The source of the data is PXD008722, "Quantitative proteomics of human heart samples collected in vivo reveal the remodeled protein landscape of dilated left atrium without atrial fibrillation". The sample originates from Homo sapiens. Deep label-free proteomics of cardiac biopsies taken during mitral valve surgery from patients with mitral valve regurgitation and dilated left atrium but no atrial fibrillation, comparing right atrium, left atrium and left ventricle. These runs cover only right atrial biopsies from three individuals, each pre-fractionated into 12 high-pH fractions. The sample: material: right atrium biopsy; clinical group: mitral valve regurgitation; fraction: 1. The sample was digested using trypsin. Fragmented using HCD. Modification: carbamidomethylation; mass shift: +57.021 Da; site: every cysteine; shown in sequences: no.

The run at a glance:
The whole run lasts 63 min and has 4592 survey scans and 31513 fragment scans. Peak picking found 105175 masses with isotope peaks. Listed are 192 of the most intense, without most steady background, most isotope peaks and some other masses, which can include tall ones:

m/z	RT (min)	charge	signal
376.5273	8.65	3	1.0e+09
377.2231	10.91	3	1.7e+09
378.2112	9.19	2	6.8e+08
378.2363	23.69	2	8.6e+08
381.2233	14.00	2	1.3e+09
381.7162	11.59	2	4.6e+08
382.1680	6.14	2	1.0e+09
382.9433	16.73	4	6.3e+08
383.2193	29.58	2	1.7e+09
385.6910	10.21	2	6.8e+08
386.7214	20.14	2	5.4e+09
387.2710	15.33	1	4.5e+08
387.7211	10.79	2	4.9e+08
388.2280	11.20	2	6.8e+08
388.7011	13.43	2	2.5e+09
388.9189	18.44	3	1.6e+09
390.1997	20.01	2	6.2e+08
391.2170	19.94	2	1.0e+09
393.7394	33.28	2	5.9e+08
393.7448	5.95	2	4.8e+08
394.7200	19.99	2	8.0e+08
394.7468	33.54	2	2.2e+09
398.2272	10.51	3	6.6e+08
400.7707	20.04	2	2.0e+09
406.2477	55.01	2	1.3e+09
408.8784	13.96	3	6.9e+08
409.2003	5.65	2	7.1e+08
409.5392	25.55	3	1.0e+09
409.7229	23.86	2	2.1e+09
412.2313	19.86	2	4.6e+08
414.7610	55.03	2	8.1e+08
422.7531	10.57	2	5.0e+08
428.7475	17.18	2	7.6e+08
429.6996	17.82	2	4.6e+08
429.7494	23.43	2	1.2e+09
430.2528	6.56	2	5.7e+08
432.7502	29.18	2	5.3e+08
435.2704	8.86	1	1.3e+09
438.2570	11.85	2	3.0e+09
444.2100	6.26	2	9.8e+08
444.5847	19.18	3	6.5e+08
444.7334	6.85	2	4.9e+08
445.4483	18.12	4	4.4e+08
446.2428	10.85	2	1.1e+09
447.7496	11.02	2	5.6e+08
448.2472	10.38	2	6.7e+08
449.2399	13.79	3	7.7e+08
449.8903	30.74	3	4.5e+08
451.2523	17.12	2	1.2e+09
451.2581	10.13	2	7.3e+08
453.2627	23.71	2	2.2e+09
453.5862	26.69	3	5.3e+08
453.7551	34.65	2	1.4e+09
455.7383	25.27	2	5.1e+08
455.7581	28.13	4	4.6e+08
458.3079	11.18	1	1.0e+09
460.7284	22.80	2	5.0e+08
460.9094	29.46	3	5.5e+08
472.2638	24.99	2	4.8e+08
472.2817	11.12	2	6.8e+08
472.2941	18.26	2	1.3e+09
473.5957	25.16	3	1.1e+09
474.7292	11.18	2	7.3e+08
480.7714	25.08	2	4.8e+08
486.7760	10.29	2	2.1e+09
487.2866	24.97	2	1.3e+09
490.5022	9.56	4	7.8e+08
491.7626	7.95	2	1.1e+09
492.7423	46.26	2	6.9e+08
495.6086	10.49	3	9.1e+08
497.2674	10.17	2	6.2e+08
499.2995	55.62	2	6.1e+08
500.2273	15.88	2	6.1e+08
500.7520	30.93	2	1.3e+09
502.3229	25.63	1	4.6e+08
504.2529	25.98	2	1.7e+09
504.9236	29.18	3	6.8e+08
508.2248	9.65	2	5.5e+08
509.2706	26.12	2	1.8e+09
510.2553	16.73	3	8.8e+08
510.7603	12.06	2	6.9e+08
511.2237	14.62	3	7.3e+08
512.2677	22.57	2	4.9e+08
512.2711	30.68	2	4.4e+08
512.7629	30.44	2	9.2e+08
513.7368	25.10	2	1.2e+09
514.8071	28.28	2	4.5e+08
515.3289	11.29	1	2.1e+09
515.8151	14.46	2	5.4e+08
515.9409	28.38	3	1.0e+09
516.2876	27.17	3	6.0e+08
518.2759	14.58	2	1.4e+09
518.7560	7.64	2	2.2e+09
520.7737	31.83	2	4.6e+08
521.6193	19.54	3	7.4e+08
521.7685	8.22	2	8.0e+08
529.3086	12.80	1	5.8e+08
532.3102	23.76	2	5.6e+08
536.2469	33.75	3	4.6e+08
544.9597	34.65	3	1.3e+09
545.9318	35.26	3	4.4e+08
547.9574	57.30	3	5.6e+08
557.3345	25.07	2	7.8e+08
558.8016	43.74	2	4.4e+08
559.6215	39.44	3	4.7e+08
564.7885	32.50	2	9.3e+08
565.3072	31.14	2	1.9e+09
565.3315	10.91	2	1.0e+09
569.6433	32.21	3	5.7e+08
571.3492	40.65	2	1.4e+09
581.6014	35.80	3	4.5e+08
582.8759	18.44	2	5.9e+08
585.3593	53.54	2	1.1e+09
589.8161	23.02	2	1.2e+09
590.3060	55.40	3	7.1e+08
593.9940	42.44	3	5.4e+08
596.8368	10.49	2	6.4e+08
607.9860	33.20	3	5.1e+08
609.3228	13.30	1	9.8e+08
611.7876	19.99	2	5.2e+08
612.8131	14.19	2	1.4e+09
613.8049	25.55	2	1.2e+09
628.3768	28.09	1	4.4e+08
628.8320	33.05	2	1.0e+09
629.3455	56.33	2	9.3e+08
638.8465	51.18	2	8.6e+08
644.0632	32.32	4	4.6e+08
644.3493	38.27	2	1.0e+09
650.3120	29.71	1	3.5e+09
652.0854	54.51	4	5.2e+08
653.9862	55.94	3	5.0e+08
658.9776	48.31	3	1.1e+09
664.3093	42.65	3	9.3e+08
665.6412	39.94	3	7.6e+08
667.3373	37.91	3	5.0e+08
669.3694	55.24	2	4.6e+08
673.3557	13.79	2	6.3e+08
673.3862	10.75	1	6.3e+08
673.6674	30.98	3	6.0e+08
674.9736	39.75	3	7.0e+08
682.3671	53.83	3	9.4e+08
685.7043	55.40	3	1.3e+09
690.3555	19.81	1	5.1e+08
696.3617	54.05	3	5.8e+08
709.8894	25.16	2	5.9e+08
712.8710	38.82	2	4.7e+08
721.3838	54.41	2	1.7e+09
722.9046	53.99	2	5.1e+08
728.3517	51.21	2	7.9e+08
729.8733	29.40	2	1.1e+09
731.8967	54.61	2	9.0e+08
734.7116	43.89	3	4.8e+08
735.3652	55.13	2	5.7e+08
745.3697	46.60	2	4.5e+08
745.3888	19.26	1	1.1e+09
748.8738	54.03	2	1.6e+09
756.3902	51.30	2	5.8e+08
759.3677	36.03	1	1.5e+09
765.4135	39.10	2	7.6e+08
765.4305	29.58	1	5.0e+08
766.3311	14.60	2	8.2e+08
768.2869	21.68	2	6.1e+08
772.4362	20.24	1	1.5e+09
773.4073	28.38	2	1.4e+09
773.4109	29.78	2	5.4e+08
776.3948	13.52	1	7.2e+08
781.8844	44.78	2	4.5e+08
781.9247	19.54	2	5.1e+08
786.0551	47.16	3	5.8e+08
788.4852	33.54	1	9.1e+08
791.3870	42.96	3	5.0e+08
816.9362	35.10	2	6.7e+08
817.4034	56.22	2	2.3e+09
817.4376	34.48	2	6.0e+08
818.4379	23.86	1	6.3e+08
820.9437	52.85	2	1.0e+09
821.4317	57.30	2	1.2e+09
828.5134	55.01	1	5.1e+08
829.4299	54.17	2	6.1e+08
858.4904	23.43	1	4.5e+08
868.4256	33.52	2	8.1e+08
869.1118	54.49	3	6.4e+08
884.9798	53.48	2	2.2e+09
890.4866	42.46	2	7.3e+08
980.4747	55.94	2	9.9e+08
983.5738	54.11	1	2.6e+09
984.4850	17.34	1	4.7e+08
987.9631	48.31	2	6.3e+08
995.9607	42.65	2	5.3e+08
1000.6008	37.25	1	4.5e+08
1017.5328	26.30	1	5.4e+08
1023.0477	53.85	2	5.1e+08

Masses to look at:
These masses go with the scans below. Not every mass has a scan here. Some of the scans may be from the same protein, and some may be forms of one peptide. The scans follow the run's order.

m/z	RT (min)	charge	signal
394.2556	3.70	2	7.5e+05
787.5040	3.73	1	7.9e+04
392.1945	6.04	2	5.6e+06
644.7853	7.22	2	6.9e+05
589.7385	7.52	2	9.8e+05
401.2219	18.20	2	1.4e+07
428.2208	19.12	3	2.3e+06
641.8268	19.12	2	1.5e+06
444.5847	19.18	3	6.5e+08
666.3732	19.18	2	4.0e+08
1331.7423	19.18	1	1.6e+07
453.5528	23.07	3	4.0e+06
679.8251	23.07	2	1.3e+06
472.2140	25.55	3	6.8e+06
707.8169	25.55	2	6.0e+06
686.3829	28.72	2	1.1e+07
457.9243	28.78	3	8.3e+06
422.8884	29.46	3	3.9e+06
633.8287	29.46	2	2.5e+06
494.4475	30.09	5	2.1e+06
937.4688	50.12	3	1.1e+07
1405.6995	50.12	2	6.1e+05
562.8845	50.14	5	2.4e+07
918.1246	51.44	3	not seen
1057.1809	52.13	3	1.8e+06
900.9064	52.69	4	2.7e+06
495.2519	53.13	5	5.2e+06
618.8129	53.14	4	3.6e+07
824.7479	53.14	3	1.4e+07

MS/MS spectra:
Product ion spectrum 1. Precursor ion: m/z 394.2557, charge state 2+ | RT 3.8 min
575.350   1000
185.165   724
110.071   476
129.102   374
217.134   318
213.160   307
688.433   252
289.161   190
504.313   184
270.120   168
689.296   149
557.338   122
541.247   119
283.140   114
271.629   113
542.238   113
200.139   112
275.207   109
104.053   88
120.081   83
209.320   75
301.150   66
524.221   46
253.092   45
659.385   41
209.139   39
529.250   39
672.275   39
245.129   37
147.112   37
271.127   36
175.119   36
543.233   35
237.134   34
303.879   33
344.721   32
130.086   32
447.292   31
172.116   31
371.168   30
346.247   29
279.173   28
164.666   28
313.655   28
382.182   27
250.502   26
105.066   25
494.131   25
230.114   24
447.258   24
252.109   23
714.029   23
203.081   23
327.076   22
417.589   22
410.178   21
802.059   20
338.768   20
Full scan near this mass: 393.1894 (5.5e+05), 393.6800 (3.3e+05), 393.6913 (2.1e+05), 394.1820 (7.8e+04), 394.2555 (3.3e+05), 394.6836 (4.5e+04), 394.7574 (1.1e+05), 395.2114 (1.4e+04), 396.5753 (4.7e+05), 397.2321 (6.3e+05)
Fragment matches: [(147.112, "y1 +K"), (275.207, "y2 +K"), (346.247, "y3 +A"), (447.292, "y4 +T"), (504.313, "y5 +G"), (575.350, "y6 +A"), (688.433, "y7 +L"), (344.721, "y7++"), (213.160, "b2 +VL"), (129.102, "y1-H2O"), (130.086, "y1-NH3"), (557.338, "y6-H2O"), (279.173, "y6-H2O++"), (185.165, "a2"), (200.139, "AK internal"), (230.114, "AGT internal"), (301.150, "AGTA internal")]
Peptide: VLAGTAKK, 99%
From: Mitochondrial inner membrane m-AAA protease component paraplegin (SPG7, Q9UQ90)

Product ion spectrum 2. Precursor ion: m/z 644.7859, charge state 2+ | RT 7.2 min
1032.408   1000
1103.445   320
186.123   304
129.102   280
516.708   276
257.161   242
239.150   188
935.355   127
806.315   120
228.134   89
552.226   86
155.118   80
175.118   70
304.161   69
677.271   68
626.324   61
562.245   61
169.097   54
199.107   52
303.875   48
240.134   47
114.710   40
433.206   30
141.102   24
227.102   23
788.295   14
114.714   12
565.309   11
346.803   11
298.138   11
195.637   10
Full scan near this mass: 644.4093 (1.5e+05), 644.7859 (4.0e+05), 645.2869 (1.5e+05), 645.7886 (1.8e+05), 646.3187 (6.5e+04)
Fragment matches: [(175.118, "y1 +R"), (304.161, "y2 +E"), (433.206, "y3 +E"), (562.245, "y4 +E"), (677.271, "y5 +D"), (806.315, "y6 +E"), (935.355, "y7 +E"), (1032.408, "y8 +P"), (516.708, "y8++"), (1103.445, "y9 +A"), (552.226, "y9++"), (186.123, "b2 +GK"), (257.161, "b3 +A"), (169.097, "b2-NH3"), (239.150, "b3-H2O"), (240.134, "b3-NH3"), (298.138, "b6-NH3++"), (199.107, "PE-CO internal"), (227.102, "PE internal")]
Peptide: GKAPEEDEEER, 99%
From: Mitochondrial inner membrane m-AAA protease component paraplegin (SPG7, Q9UQ90)

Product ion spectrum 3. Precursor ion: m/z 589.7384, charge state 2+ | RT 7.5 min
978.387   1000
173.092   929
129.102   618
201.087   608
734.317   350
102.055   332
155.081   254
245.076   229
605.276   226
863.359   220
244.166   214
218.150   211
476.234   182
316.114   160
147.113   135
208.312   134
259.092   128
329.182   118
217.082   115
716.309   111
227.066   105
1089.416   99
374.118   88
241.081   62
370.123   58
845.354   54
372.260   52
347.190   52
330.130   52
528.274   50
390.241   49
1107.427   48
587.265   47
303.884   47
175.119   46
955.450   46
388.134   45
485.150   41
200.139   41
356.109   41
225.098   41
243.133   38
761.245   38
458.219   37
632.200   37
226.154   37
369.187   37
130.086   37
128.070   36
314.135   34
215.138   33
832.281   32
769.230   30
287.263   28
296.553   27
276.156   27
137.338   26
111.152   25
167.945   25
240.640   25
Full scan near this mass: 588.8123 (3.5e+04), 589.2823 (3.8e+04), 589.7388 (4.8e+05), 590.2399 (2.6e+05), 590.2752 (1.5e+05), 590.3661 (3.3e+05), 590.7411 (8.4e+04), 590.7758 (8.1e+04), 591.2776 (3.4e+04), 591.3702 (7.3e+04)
Fragment matches: [(147.113, "y1 +K"), (218.150, "y2 +A"), (347.190, "y3 +E"), (476.234, "y4 +E"), (605.276, "y5 +E"), (734.317, "y6 +E"), (863.359, "y7 +E"), (978.387, "y8 +D"), (1107.427, "y9 +E"), (201.087, "b2 +AE"), (316.114, "b3 +D"), (832.281, "b7"), (129.102, "y1-H2O"), (130.086, "y1-NH3"), (200.139, "y2-H2O"), (329.182, "y3-H2O"), (458.219, "y4-H2O"), (587.265, "y5-H2O"), (716.309, "y6-H2O"), (845.354, "y7-H2O"), (1089.416, "y9-H2O"), (173.092, "a2"), (217.082, "ED-CO internal"), (227.066, "ED-H2O internal"), (241.081, "EE-H2O internal"), (245.076, "ED internal"), (259.092, "EE internal"), (330.130, "EEA internal"), (356.109, "EDE-H2O internal"), (370.123, "EEE-H2O internal"), (374.118, "EDE internal"), (388.134, "EEE internal"), (102.055, "imm(E)")]
Peptide: AEDEEEEEAK, 99%
From: a variant or close relative of Troponin T, cardiac muscle (TNNT2, P45379)

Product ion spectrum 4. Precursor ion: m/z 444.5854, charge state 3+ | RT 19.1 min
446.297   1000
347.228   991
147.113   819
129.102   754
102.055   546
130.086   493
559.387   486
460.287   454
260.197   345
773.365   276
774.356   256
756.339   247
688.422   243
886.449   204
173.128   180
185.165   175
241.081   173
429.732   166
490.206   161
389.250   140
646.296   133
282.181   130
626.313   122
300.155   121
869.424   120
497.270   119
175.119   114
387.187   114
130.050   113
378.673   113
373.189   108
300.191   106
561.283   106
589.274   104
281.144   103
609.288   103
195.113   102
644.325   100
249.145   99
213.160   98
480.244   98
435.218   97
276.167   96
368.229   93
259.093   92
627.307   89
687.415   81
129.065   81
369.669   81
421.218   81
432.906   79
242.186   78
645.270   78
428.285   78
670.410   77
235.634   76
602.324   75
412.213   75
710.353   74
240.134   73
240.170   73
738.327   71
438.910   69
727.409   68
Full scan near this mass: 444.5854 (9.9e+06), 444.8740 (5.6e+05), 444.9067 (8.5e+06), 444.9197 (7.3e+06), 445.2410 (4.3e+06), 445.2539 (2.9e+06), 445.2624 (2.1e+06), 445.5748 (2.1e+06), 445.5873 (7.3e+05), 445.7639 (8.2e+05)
Fragment matches: [(147.113, "y1 +K"), (260.197, "y2 +L"), (347.228, "y3 +S"), (446.297, "y4 +V"), (688.422, "y6 +EL"), (602.324, "y10++"), (129.102, "b2++ +KK"), (644.325, "b5 +EEE"), (773.365, "b6 +E"), (387.187, "b6++"), (886.449, "b7 +L"), (130.086, "y1-NH3"), (242.186, "y2-H2O"), (428.285, "y4-H2O"), (670.410, "y6-H2O"), (240.170, "b2-NH3"), (368.229, "b3-H2O"), (497.270, "b4-H2O"), (626.313, "b5-H2O"), (756.339, "b6-NH3"), (378.673, "b6-NH3++"), (869.424, "b7-NH3"), (435.218, "b7-NH3++"), (438.910, "parent-NH3+++"), (185.165, "LV-CO internal"), (213.160, "LV internal"), (241.081, "EE-H2O internal"), (259.093, "EE internal"), (282.181, "LVS-H2O internal"), (300.191, "LVS internal"), (102.055, "imm(E)")]
Peptide: KKEEEELVSLK, 99%
From: Troponin T, cardiac muscle (TNNT2, P45379)
Probable co-eluting peptide: ARDM[Oxidation]VGQVAITR (3+, m/z 444.91): y1 175.119, y2 276.167, y3 389.250, y4 460.287, b4 490.206, b5 589.274, b6 646.296, y6 687.415, b7 774.356

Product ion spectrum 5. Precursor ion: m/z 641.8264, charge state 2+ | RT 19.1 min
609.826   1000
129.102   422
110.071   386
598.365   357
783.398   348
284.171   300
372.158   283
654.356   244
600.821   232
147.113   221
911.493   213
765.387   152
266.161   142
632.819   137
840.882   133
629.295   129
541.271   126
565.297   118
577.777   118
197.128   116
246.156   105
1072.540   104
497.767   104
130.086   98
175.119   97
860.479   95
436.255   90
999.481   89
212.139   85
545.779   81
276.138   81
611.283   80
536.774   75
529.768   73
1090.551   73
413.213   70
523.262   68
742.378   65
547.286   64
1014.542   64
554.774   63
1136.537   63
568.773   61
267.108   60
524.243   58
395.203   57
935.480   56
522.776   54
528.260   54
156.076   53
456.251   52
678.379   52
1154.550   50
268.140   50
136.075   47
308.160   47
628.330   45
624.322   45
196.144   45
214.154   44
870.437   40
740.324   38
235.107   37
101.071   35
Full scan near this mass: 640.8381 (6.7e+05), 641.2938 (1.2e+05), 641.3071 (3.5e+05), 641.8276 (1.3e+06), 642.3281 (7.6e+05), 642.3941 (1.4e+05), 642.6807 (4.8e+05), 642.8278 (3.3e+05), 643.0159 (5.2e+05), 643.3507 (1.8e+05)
Fragment matches: [(147.113, "y1 +K"), (284.171, "y2 +H"), (413.213, "y3 +E"), (541.271, "y4 +Q"), (654.356, "y5 +I"), (783.398, "y6 +E"), (911.493, "y7 +K"), (456.251, "y7++"), (529.768, "y8++ +M[Oxidation]"), (372.158, "b3 +[Gln->pyro-Glu]-QIM[Oxidation]"), (629.295, "b5 +KE"), (742.378, "b6 +I"), (870.437, "b7 +Q"), (999.481, "b8 +E"), (1136.537, "b9 +H"), (568.773, "b9++"), (129.102, "y1-H2O"), (130.086, "y1-NH3"), (266.161, "y2-H2O"), (395.203, "y3-H2O"), (523.262, "y4-H2O"), (524.243, "y4-NH3"), (765.387, "y6-H2O"), (497.767, "y8-CH4SO++"), (308.160, "b3-CH4SO"), (436.255, "b4-CH4SO"), (565.297, "b5-CH4SO"), (611.283, "b5-H2O"), (678.379, "b6-CH4SO"), (935.480, "b8-CH4SO"), (1072.540, "b9-CH4SO"), (197.128, "a2"), (609.826, "parent-CH4SO++"), (632.819, "parent-H2O++"), (267.108, "EH internal"), (276.138, "M[Oxidation]K internal"), (101.071, "imm(Q)"), (110.071, "imm(H)")]
Peptide: [Gln->pyro-Glu]-QIM[Oxidation]KEIQEHK, 99%
From: Septin-7 (SEPTIN7, Q16181)

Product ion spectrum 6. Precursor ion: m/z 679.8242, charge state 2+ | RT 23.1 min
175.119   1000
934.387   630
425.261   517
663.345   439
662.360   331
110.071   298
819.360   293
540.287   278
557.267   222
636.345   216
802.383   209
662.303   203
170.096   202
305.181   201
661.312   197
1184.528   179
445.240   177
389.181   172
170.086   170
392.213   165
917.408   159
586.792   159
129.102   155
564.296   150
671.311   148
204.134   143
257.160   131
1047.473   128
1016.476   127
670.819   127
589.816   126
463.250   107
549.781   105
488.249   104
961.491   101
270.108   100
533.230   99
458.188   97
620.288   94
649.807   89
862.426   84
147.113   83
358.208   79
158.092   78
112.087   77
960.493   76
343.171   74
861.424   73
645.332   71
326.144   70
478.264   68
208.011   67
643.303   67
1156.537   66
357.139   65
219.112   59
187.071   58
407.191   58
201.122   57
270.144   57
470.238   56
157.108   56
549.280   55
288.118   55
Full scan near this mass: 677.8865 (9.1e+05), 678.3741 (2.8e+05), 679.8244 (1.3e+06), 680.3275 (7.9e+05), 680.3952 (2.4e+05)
Fragment matches: [(175.119, "y1 +R"), (425.261, "y3 +IH"), (540.287, "y4 +D"), (802.383, "y6 +FD"), (917.408, "y7 +D"), (1016.476, "y8 +V"), (586.792, "y9++ +R"), (187.071, "b2 +GE"), (343.171, "b3 +R"), (557.267, "b5 +VD"), (819.360, "b7 +FD"), (934.387, "b8 +D"), (1047.473, "b9 +I"), (1184.528, "b10 +H"), (157.108, "y1-H2O"), (158.092, "y1-NH3"), (326.144, "b3-NH3"), (1156.537, "a10"), (670.819, "parent-H2O++"), (671.311, "parent-NH3++"), (110.071, "imm(H)"), (112.087, "imm(R-NH3)")]
Peptide: GERVDFDDIHR, 99%
From: Troponin T, cardiac muscle (TNNT2, P45379) (or a close relative)

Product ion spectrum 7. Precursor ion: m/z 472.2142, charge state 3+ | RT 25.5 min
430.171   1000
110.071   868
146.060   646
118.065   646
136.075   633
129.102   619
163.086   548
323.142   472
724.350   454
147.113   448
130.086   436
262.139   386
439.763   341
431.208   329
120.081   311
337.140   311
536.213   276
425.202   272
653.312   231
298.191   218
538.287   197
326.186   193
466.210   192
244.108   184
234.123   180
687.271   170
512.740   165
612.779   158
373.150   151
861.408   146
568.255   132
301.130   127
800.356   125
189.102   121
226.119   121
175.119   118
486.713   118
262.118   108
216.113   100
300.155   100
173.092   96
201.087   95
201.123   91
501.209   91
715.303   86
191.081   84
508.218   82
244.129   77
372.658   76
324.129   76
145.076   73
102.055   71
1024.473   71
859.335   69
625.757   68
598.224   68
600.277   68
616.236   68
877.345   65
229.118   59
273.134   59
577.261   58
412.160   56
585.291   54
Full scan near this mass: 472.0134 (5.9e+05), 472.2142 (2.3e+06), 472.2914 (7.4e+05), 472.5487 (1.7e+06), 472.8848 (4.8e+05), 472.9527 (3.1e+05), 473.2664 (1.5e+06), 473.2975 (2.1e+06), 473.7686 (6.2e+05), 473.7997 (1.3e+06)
Fragment matches: [(147.113, "y1 +K"), (262.139, "y2 +D"), (425.202, "y3 +Y"), (538.287, "y4 +I"), (653.312, "y5 +D"), (724.350, "y6 +A"), (861.408, "y7 +H"), (431.208, "y7++"), (1024.473, "y8 +Y"), (512.740, "y8++"), (612.779, "y10++ +AE"), (262.118, "b2 +W[Trp->Kynurenin]A"), (877.345, "b7"), (129.102, "y1-H2O"), (130.086, "y1-NH3"), (244.129, "y2-H2O"), (244.108, "b2-H2O"), (373.150, "b3-H2O"), (536.213, "b4-H2O"), (337.140, "b5-H2O++"), (372.658, "b6-H2O++"), (859.335, "b7-H2O"), (430.171, "b7-H2O++"), (486.713, "b8-H2O++"), (625.757, "b10-H2O++"), (163.086, "a1"), (234.123, "a2"), (466.210, "parent-H2O+++"), (173.092, "AE-CO internal"), (201.087, "AE internal"), (201.123, "DI-CO internal"), (229.118, "DI internal"), (273.134, "YH-CO internal"), (300.155, "ADI internal"), (301.130, "YH internal"), (324.129, "HAD internal"), (501.209, "AEYH internal"), (102.055, "imm(E)"), (110.071, "imm(H)"), (136.075, "imm(Y)")]
Peptide: W[Trp->Kynurenin]AEYHADIYDK, 90%
From: 14 kDa phosphohistidine phosphatase (PHPT1, Q9NRX4)

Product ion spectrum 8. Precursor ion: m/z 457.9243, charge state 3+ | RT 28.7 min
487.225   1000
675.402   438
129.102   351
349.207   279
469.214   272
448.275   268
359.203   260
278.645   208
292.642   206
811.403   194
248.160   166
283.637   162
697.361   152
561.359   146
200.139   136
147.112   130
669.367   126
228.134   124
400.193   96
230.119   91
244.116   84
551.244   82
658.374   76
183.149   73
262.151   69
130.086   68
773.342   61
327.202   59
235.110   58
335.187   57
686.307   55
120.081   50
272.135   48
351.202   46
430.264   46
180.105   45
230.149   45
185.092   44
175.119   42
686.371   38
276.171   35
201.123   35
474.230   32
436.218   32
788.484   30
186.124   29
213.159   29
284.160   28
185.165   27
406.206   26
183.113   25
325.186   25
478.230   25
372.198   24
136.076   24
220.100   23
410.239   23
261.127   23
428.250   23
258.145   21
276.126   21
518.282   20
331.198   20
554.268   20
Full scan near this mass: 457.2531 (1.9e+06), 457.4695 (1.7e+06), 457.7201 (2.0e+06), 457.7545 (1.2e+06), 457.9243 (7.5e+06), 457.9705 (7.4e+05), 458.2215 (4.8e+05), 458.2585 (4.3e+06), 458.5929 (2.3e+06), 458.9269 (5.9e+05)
Fragment matches: [(147.112, "y1 +K"), (248.160, "y2 +T"), (349.207, "y3 +T"), (448.275, "y4 +V"), (561.359, "y5 +I"), (675.402, "y6 +N"), (788.484, "y7 +I"), (272.135, "b2 +DR"), (400.193, "b3 +Q"), (487.225, "b4 +S"), (244.116, "b4++"), (292.642, "b5++ +P"), (697.361, "b6 +I"), (811.403, "b7 +N"), (406.206, "b7++"), (129.102, "y1-H2O"), (130.086, "y1-NH3"), (230.149, "y2-H2O"), (331.198, "y3-H2O"), (430.264, "y4-H2O"), (658.374, "y6-NH3"), (469.214, "b4-H2O"), (235.110, "b4-H2O++"), (283.637, "b5-H2O++"), (372.198, "a3"), (669.367, "a6"), (183.113, "VT-H2O internal"), (185.092, "SP internal"), (185.165, "IV-CO internal"), (200.139, "IN-CO internal"), (201.123, "VT internal"), (213.159, "IV internal"), (228.134, "IN internal"), (325.186, "PIN internal"), (327.202, "NIV internal"), (428.250, "NIVT internal")]
Peptide: DRQSPINIVTTK, 99%
From: Carbonic anhydrase 4 (CA4, P22748)
Probable co-eluting peptide: SGKYDLDFKSPDDPSR (4+, m/z 457.47): y1 175.119, y2 262.151, y3 359.203, b4 436.218, y4 474.230, b5 551.244, y6 686.307, y7 773.342

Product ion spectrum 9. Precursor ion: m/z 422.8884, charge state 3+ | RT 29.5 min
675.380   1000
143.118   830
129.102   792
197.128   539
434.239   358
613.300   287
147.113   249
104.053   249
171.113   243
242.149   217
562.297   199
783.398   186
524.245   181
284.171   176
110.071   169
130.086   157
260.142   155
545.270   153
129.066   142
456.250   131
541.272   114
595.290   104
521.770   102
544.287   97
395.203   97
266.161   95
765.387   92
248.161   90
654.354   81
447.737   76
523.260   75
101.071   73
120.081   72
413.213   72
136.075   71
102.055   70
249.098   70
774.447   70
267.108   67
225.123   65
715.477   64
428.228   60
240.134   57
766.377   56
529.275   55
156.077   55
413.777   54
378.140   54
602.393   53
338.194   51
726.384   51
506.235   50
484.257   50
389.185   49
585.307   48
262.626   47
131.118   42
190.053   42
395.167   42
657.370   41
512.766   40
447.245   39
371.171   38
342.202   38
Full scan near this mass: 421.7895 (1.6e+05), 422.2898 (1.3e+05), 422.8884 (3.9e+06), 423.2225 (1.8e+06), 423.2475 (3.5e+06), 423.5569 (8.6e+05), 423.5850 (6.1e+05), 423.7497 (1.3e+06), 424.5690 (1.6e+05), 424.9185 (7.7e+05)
Relative to scan 5, the neutral mass is about 15.99 Da lighter. The peaks in common include that scan's y1, y2, y3, y4, y5, y6 and y7++. Moved by the same mass, divided by the ion's charge: that scan's b5 to 613.300, b6 to 726.384, y8++ to 521.770.
Fragment matches: [(147.113, "y1 +K"), (284.171, "y2 +H"), (413.213, "y3 +E"), (541.272, "y4 +Q"), (654.354, "y5 +I"), (783.398, "y6 +E"), (456.250, "y7++ +K"), (521.770, "y8++ +M"), (225.123, "b2 +[Gln->pyro-Glu]-QI"), (484.257, "b4 +MK"), (613.300, "b5 +E"), (726.384, "b6 +I"), (129.102, "y1-H2O"), (130.086, "y1-NH3"), (266.161, "y2-H2O"), (395.203, "y3-H2O"), (523.260, "y4-H2O"), (524.245, "y4-NH3"), (262.626, "y4-NH3++"), (765.387, "y6-H2O"), (766.377, "y6-NH3"), (447.245, "y7-H2O++"), (447.737, "y7-NH3++"), (512.766, "y8-H2O++"), (595.290, "b5-H2O"), (197.128, "a2"), (585.307, "a5"), (371.171, "MKE-H2O internal"), (389.185, "MKE internal"), (395.167, "QEH internal"), (101.071, "imm(Q)"), (102.055, "imm(E)"), (104.053, "imm(M)"), (110.071, "imm(H)")]
Peptide: [Gln->pyro-Glu]-QIMKEIQEHK, 99%
From: Septin-7 (SEPTIN7, Q16181)

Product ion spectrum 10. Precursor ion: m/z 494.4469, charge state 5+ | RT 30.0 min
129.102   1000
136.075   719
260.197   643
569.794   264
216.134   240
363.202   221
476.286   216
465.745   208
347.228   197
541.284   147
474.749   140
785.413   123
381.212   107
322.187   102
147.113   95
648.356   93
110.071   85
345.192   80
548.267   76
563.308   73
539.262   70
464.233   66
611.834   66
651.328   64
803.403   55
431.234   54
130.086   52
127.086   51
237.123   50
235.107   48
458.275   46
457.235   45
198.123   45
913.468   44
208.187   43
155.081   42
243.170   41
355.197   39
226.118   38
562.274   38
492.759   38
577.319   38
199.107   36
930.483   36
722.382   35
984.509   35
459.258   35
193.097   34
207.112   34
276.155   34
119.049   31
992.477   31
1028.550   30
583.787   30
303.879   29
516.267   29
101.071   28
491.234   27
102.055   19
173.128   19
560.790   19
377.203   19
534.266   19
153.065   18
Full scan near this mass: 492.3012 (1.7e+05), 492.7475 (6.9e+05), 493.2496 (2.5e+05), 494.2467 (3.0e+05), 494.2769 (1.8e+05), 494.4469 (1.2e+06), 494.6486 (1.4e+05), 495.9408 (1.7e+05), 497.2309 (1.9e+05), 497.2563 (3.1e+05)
Fragment matches: [(147.113, "y1 +K"), (276.155, "y2 +E"), (377.203, "y3 +T"), (464.233, "y4 +S"), (577.319, "y5 +I"), (648.356, "y6 +A"), (785.413, "y7 +H"), (913.468, "y8 +Q"), (457.235, "y8++"), (984.509, "y9 +A"), (492.759, "y9++"), (541.284, "y10++ +P"), (569.794, "y11++ +G"), (651.328, "y12++ +Y"), (127.086, "b3+++ +KIH"), (431.234, "b7++"), (474.749, "b8++ +S"), (548.267, "b9++ +M[Oxidation]"), (583.787, "b10++ +A"), (129.102, "y1-H2O"), (130.086, "y1-NH3"), (560.790, "y11-H2O++"), (930.483, "b8-H2O"), (465.745, "b8-H2O++"), (539.262, "b9-H2O++"), (155.081, "GP internal"), (207.112, "AY-CO internal"), (226.118, "GPA internal"), (235.107, "AY internal"), (322.187, "HAI internal"), (101.071, "imm(Q)"), (102.055, "imm(E)"), (110.071, "imm(H)"), (136.075, "imm(Y)")]
Peptide: KIHVYGYSM[Oxidation]AYGPAQHAISTEK selected as M+1, 99%
From: 14 kDa phosphohistidine phosphatase (PHPT1, Q9NRX4)

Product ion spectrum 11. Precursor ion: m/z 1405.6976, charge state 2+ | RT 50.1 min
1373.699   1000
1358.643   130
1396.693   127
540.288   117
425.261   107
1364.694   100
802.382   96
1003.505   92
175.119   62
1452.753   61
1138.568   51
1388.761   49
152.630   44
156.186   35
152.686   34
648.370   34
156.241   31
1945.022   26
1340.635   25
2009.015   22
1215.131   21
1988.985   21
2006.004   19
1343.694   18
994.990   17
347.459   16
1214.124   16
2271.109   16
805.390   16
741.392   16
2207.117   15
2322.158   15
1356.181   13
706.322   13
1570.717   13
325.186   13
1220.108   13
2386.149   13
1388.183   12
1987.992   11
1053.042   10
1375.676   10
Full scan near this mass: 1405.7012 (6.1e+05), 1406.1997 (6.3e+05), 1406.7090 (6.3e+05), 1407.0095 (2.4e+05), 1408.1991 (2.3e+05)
Relative to scan 6, the neutral mass is about 1451.75 Da heavier. The peaks in common include that scan's y1, y3, y4 and y6. Moved by the same mass: scan 6's b5 to 2009.015 (b18 here), b7 to 2271.109 (b20 here), b8 to 2386.149 (b21 here).
Fragment matches: [(175.119, "y1 +R"), (425.261, "y3 +IH"), (540.288, "y4 +D"), (802.382, "y6 +FD"), (1358.643, "y11"), (1570.717, "y13 +PD"), (2006.004, "y17"), (1003.505, "y17++"), (1053.042, "y18++ +V"), (1215.131, "y21++ +PNL"), (706.322, "b6"), (805.390, "b7 +V"), (1452.753, "b13"), (2009.015, "b18"), (2271.109, "b20 +FD"), (2386.149, "b21 +D"), (1340.635, "y11-H2O"), (1987.992, "y17-H2O"), (1988.985, "y17-NH3"), (994.990, "y17-NH3++"), (741.392, "b7-CH4SO"), (1388.761, "b13-CH4SO"), (1945.022, "b18-CH4SO"), (2207.117, "b20-CH4SO"), (1373.699, "parent-CH4SO++"), (1396.693, "parent-H2O++"), (325.186, "PNL internal"), (648.370, "PPKIPD internal")]
Peptide: SFM[Oxidation]PNLVPPKIPDGERVDFDDIHR, 90%
From: Troponin T, cardiac muscle (TNNT2, P45379)

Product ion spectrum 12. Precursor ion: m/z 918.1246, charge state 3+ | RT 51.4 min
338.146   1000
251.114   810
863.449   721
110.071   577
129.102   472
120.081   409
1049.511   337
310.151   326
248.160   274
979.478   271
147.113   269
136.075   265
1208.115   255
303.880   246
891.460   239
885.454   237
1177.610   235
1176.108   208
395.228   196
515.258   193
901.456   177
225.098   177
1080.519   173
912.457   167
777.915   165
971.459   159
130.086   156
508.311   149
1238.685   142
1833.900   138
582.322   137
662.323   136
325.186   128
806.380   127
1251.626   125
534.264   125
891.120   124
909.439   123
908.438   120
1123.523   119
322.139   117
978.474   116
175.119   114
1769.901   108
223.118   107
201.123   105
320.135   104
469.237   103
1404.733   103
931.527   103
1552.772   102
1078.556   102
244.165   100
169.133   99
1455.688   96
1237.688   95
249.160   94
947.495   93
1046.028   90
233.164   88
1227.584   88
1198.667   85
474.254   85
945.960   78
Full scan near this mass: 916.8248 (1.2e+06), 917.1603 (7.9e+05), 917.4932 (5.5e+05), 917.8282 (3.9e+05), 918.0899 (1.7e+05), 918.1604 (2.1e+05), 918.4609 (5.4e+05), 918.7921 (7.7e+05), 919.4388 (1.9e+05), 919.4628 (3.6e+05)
Fragment matches: [(147.113, "y1 +K"), (248.160, "y2 +T"), (395.228, "y3 +F"), (508.311, "y4 +L"), (863.449, "y7 +PEE"), (978.474, "y8 +D"), (1049.511, "y9 +A"), (1177.610, "y10 +K"), (1404.733, "y12 +NL"), (1833.900, "y16"), (1046.028, "y19++ +SGL"), (1208.115, "y22++ +PVQ"), (1251.626, "y23++ +S"), (251.114, "b2 +[Acetyl]-AH"), (338.146, "b3 +S"), (534.264, "b5 +PV"), (662.323, "b6 +Q"), (806.380, "b8 +SG"), (129.102, "y1-H2O"), (130.086, "y1-NH3"), (1769.901, "y16-CH4SO"), (908.438, "y16-H2O++"), (1176.108, "y22-CH4SO++"), (320.135, "b3-H2O"), (901.456, "b9-H2O"), (223.118, "a2"), (310.151, "a3"), (912.457, "parent-NH3+++"), (225.098, "HS internal"), (325.186, "PVQ internal"), (469.237, "PVQSG internal"), (582.322, "PVQSGL internal"), (110.071, "imm(H)"), (120.081, "imm(F)")]
Peptide: [Acetyl]-AHSPVQSGLPGM[Oxidation]QNLKADPEELFTK, 99%
From: Isoform A of Serine/threonine-protein kinase 24 (STK24, Q9Y6E0-2)

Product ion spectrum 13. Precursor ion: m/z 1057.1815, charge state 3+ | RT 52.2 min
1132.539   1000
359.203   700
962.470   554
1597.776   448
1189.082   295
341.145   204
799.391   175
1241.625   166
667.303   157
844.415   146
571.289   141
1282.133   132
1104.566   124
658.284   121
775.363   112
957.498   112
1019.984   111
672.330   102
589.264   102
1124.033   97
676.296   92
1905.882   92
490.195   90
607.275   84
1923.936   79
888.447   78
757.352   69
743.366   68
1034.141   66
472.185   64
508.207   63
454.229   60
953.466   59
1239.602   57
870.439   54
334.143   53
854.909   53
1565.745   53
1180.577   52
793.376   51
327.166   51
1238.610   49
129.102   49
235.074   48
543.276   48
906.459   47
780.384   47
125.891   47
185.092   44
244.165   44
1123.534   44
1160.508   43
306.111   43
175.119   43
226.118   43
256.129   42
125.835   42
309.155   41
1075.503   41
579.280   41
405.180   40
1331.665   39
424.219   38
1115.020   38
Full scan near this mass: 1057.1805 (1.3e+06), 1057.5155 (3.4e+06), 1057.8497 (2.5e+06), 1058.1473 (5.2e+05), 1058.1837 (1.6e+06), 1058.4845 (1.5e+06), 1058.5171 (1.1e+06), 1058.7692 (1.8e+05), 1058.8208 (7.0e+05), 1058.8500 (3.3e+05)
Fragment matches: [(175.119, "y1 +R"), (359.203, "y3 +PS"), (672.330, "y6 +TPD"), (743.366, "y7 +A"), (844.415, "y8 +T"), (957.498, "y9 +L"), (1104.566, "y10 +F"), (1241.625, "y11 +H"), (1597.776, "y14 +PCV"), (799.391, "y14++"), (1923.936, "y17 +PTQ"), (962.470, "y17++"), (1019.984, "y18++ +D"), (1132.539, "y20++ +PQ"), (1189.082, "y21++ +L"), (1238.610, "y22++ +V"), (1282.133, "y23++ +S"), (1331.665, "y24++ +V"), (508.207, "b5"), (607.275, "b6 +V"), (793.376, "b8 +SV"), (906.459, "b9 +L"), (854.909, "y15-NH3++"), (953.466, "y17-H2O++"), (1075.503, "y19-NH3++"), (1123.534, "y20-H2O++"), (1124.033, "y20-NH3++"), (1180.577, "y21-NH3++"), (185.092, "b2-H2O"), (256.129, "b3-H2O"), (490.195, "b5-H2O"), (543.276, "b6-CH4SO"), (589.264, "b6-H2O"), (676.296, "b7-H2O"), (775.363, "b8-H2O"), (888.447, "b9-H2O"), (579.280, "a6"), (226.118, "PQ internal"), (235.074, "SM[Oxidation] internal"), (306.111, "ASM[Oxidation] internal"), (309.155, "PTQ-H2O internal"), (327.166, "PTQ internal"), (334.143, "SM[Oxidation]V internal"), (341.145, "PQD internal"), (405.180, "ASM[Oxidation]V internal"), (424.219, "PTQP internal"), (454.229, "LPQD internal"), (667.303, "PQDPTQ internal")]
Peptide: TTASM[Oxidation]VSVLPQDPTQPCVHFLTATPDPSR, 99%
From: Secernin-2 (SCRN2, Q96FV2)

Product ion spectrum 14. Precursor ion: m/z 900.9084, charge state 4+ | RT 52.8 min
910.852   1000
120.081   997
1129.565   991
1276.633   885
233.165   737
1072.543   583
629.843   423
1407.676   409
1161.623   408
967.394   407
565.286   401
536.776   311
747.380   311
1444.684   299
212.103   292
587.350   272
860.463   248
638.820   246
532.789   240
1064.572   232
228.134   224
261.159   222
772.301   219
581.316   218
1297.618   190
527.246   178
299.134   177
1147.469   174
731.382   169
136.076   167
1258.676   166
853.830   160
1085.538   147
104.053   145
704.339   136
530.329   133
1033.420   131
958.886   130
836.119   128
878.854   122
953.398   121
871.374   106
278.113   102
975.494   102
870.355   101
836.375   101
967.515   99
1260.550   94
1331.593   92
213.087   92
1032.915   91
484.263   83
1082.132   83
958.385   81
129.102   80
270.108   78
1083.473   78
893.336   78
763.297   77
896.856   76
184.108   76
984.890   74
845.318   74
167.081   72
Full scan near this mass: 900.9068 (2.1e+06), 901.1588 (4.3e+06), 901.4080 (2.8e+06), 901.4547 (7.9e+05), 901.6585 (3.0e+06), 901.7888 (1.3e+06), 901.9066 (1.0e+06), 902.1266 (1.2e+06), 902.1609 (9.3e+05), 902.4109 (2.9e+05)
Fragment matches: [(530.329, "y5"), (587.350, "y6 +G"), (747.380, "y7 +C"), (860.463, "y8 +I"), (975.494, "y9 +D"), (1072.543, "y10 +P"), (536.776, "y10++"), (1129.565, "y11 +G"), (565.286, "y11++"), (1276.633, "y12 +F"), (638.820, "y12++"), (1407.676, "y13 +M"), (704.339, "y13++"), (261.159, "b2 +LF"), (129.102, "y1-H2O"), (1260.550, "b11-H2O"), (233.165, "a2"), (184.108, "PN-CO internal"), (212.103, "PN internal"), (213.087, "PD internal"), (228.134, "NI internal"), (270.108, "GPD internal"), (278.113, "YN internal"), (299.134, "PNS internal"), (527.246, "PNSLD internal"), (104.053, "imm(M)"), (120.081, "imm(F)"), (136.076, "imm(Y)")]
Peptide: LFPNSLDQTDM[Oxidation]HGDSEYNIMFGPDICGPGTKK, 90%
From: Calreticulin (CALR, P27797)
Probable co-eluting peptide: VREAFQPQEPDFPPPPPDLEQLR (3+, m/z 901.46): b6 731.382, y8 967.515, y9 1064.572, b9 1085.538, y10 1161.623, y11 1258.676, b11 1297.618, b12 1444.684

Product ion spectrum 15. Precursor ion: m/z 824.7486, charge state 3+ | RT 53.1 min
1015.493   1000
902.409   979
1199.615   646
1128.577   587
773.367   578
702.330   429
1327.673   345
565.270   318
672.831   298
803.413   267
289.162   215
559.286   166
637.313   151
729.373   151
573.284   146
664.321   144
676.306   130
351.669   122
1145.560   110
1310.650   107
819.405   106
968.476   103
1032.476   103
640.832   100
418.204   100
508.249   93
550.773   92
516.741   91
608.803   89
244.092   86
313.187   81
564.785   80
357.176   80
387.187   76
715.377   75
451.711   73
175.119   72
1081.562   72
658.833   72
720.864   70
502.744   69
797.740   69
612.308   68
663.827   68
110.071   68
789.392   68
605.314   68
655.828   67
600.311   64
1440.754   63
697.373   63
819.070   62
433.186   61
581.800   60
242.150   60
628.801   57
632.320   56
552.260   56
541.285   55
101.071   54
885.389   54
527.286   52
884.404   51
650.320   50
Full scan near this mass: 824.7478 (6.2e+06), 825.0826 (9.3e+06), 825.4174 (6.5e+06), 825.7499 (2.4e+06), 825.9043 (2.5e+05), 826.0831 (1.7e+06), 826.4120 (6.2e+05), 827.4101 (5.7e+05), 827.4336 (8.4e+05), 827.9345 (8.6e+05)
Fragment matches: [(175.119, "y1 +R"), (289.162, "y2 +N"), (418.204, "y3 +E"), (565.270, "y4 +F"), (702.330, "y5 +H"), (351.669, "y5++"), (773.367, "y6 +A"), (387.187, "y6++"), (902.409, "y7 +E"), (451.711, "y7++"), (1015.493, "y8 +I"), (508.249, "y8++"), (1128.577, "y9 +L"), (1199.615, "y10 +A"), (600.311, "y10++"), (1327.673, "y11 +Q"), (1440.754, "y12 +L"), (433.186, "b3 +RM[Oxidation]E"), (676.306, "b5 +KD"), (789.392, "b6 +L"), (1032.476, "b8 +NE"), (516.741, "b8++"), (1145.560, "b9 +L"), (573.284, "b9++"), (637.313, "b10++ +Q"), (672.831, "b11++ +A"), (729.373, "b12++ +L"), (884.404, "y7-H2O"), (885.389, "y7-NH3"), (1310.650, "y11-NH3"), (655.828, "y11-NH3++"), (612.308, "b5-CH4SO"), (968.476, "b8-CH4SO"), (1081.562, "b9-CH4SO"), (628.801, "b10-NH3++"), (663.827, "b11-H2O++"), (664.321, "b11-NH3++"), (720.864, "b12-NH3++"), (803.413, "parent-CH4SO+++"), (819.070, "parent-NH3+++"), (242.150, "LQ internal"), (244.092, "NE internal"), (313.187, "LQA internal"), (357.176, "LNE internal"), (101.071, "imm(Q)"), (110.071, "imm(H)"), (819.405, "parent-NH3+++ isotope")]
Peptide: RM[Oxidation]EKDLNELQALIEAHFENR, 99%
From: Troponin T, cardiac muscle (TNNT2, P45379)

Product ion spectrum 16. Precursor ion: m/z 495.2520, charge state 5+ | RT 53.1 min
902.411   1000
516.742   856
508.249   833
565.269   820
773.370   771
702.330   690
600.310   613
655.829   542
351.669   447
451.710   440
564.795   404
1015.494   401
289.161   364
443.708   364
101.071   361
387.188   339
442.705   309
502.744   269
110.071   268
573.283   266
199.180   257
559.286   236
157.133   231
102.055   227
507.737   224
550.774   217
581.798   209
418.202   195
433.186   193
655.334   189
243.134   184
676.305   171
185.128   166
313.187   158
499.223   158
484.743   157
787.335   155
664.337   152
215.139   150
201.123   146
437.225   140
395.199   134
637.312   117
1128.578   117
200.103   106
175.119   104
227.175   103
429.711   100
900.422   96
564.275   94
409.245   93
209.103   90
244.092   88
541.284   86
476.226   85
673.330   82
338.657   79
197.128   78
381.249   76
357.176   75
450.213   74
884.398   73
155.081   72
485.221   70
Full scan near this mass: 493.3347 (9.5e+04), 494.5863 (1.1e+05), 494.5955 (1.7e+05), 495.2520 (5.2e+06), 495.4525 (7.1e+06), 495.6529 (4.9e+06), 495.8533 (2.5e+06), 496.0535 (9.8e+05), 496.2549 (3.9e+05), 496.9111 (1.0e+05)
Same neutral mass as scan 15, in a different charge state and at about the same time. The peaks in common include that scan's y6, y6++, y7, y7++, y8, y8++, y9 and y10++.
Fragment matches: [(175.119, "y1 +R"), (289.161, "y2 +N"), (418.202, "y3 +E"), (565.269, "y4 +F"), (702.330, "y5 +H"), (351.669, "y5++"), (773.370, "y6 +A"), (387.188, "y6++"), (902.411, "y7 +E"), (451.710, "y7++"), (1015.494, "y8 +I"), (508.249, "y8++"), (1128.578, "y9 +L"), (564.795, "y9++"), (600.310, "y10++ +A"), (664.337, "y11++ +Q"), (433.186, "b3 +RM[Oxidation]E"), (676.305, "b5 +KD"), (338.657, "b5++"), (395.199, "b6++ +L"), (516.742, "b8++ +NE"), (573.283, "b9++ +L"), (637.312, "b10++ +Q"), (884.398, "y7-H2O"), (442.705, "y7-H2O++"), (655.334, "y11-H2O++"), (655.829, "y11-NH3++"), (443.708, "b7-NH3++"), (507.737, "b8-H2O++"), (564.275, "b9-H2O++"), (157.133, "AL-CO internal"), (185.128, "AL internal"), (199.180, "LI-CO internal"), (200.103, "QA internal"), (209.103, "AH internal"), (215.139, "EL-CO internal"), (227.175, "LI internal"), (243.134, "EL internal"), (244.092, "NE internal"), (313.187, "LQA internal"), (357.176, "LNE internal"), (101.071, "imm(Q)"), (102.055, "imm(E)"), (110.071, "imm(H)")]
Peptide: RM[Oxidation]EKDLNELQALIEAHFENR, 99%
From: Troponin T, cardiac muscle (TNNT2, P45379)

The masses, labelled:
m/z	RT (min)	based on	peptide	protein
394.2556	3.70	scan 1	VLAGTAKK	SPG7
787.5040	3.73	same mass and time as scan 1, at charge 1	VLAGTAKK	SPG7
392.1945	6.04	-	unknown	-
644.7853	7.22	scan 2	GKAPEEDEEER	SPG7
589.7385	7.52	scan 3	AEDEEEEEAK	a variant or close relative of TNNT2
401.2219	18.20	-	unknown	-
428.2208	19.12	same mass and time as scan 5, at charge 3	[Gln->pyro-Glu]-QIM[Oxidation]KEIQEHK	SEPTIN7
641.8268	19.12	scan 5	[Gln->pyro-Glu]-QIM[Oxidation]KEIQEHK	SEPTIN7
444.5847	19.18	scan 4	KKEEEELVSLK	TNNT2
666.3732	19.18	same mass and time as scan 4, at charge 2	KKEEEELVSLK	TNNT2
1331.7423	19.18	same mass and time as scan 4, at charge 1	KKEEEELVSLK	TNNT2
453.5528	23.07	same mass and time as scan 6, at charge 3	GERVDFDDIHR	TNNT2 (or a close relative)
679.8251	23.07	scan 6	GERVDFDDIHR	TNNT2 (or a close relative)
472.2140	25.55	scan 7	W[Trp->Kynurenin]AEYHADIYDK	PHPT1
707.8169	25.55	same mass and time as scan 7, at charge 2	W[Trp->Kynurenin]AEYHADIYDK	PHPT1
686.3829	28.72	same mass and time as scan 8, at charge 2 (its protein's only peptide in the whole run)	DRQSPINIVTTK	CA4 (rests on one peptide)
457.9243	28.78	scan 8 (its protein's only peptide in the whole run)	DRQSPINIVTTK	CA4 (rests on one peptide)
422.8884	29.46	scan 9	[Gln->pyro-Glu]-QIMKEIQEHK	SEPTIN7
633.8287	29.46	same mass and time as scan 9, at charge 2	[Gln->pyro-Glu]-QIMKEIQEHK	SEPTIN7
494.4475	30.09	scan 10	KIHVYGYSM[Oxidation]AYGPAQHAISTEK selected as M+1	PHPT1
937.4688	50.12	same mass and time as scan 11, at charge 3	SFM[Oxidation]PNLVPPKIPDGERVDFDDIHR	TNNT2
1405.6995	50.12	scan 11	SFM[Oxidation]PNLVPPKIPDGERVDFDDIHR	TNNT2
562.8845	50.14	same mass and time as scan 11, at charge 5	SFM[Oxidation]PNLVPPKIPDGERVDFDDIHR	TNNT2
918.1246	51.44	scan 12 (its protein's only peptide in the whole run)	[Acetyl]-AHSPVQSGLPGM[Oxidation]QNLKADPEELFTK	STK24 (rests on one peptide)
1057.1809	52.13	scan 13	TTASM[Oxidation]VSVLPQDPTQPCVHFLTATPDPSR	SCRN2
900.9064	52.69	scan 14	LFPNSLDQTDM[Oxidation]HGDSEYNIMFGPDICGPGTKK	CALR
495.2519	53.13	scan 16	RM[Oxidation]EKDLNELQALIEAHFENR	TNNT2
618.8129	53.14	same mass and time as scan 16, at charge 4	RM[Oxidation]EKDLNELQALIEAHFENR	TNNT2
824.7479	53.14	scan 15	RM[Oxidation]EKDLNELQALIEAHFENR	TNNT2

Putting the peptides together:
- Scans 1 and 2: 2 peptides of Mitochondrial inner membrane m-AAA protease component paraplegin (SPG7, Q9UQ90). These scans cover residues 118-128 and 552-559 of its 795 residues.
- Scans 3, 4, 6, 11, 15 and 16: 5 peptides of Troponin T, cardiac muscle (TNNT2, P45379) or of its close relatives.
- Scans 7 and 10: 2 peptides of 14 kDa phosphohistidine phosphatase (PHPT1, Q9NRX4). These scans cover residues 49-59 and 87-108 of its 125 residues.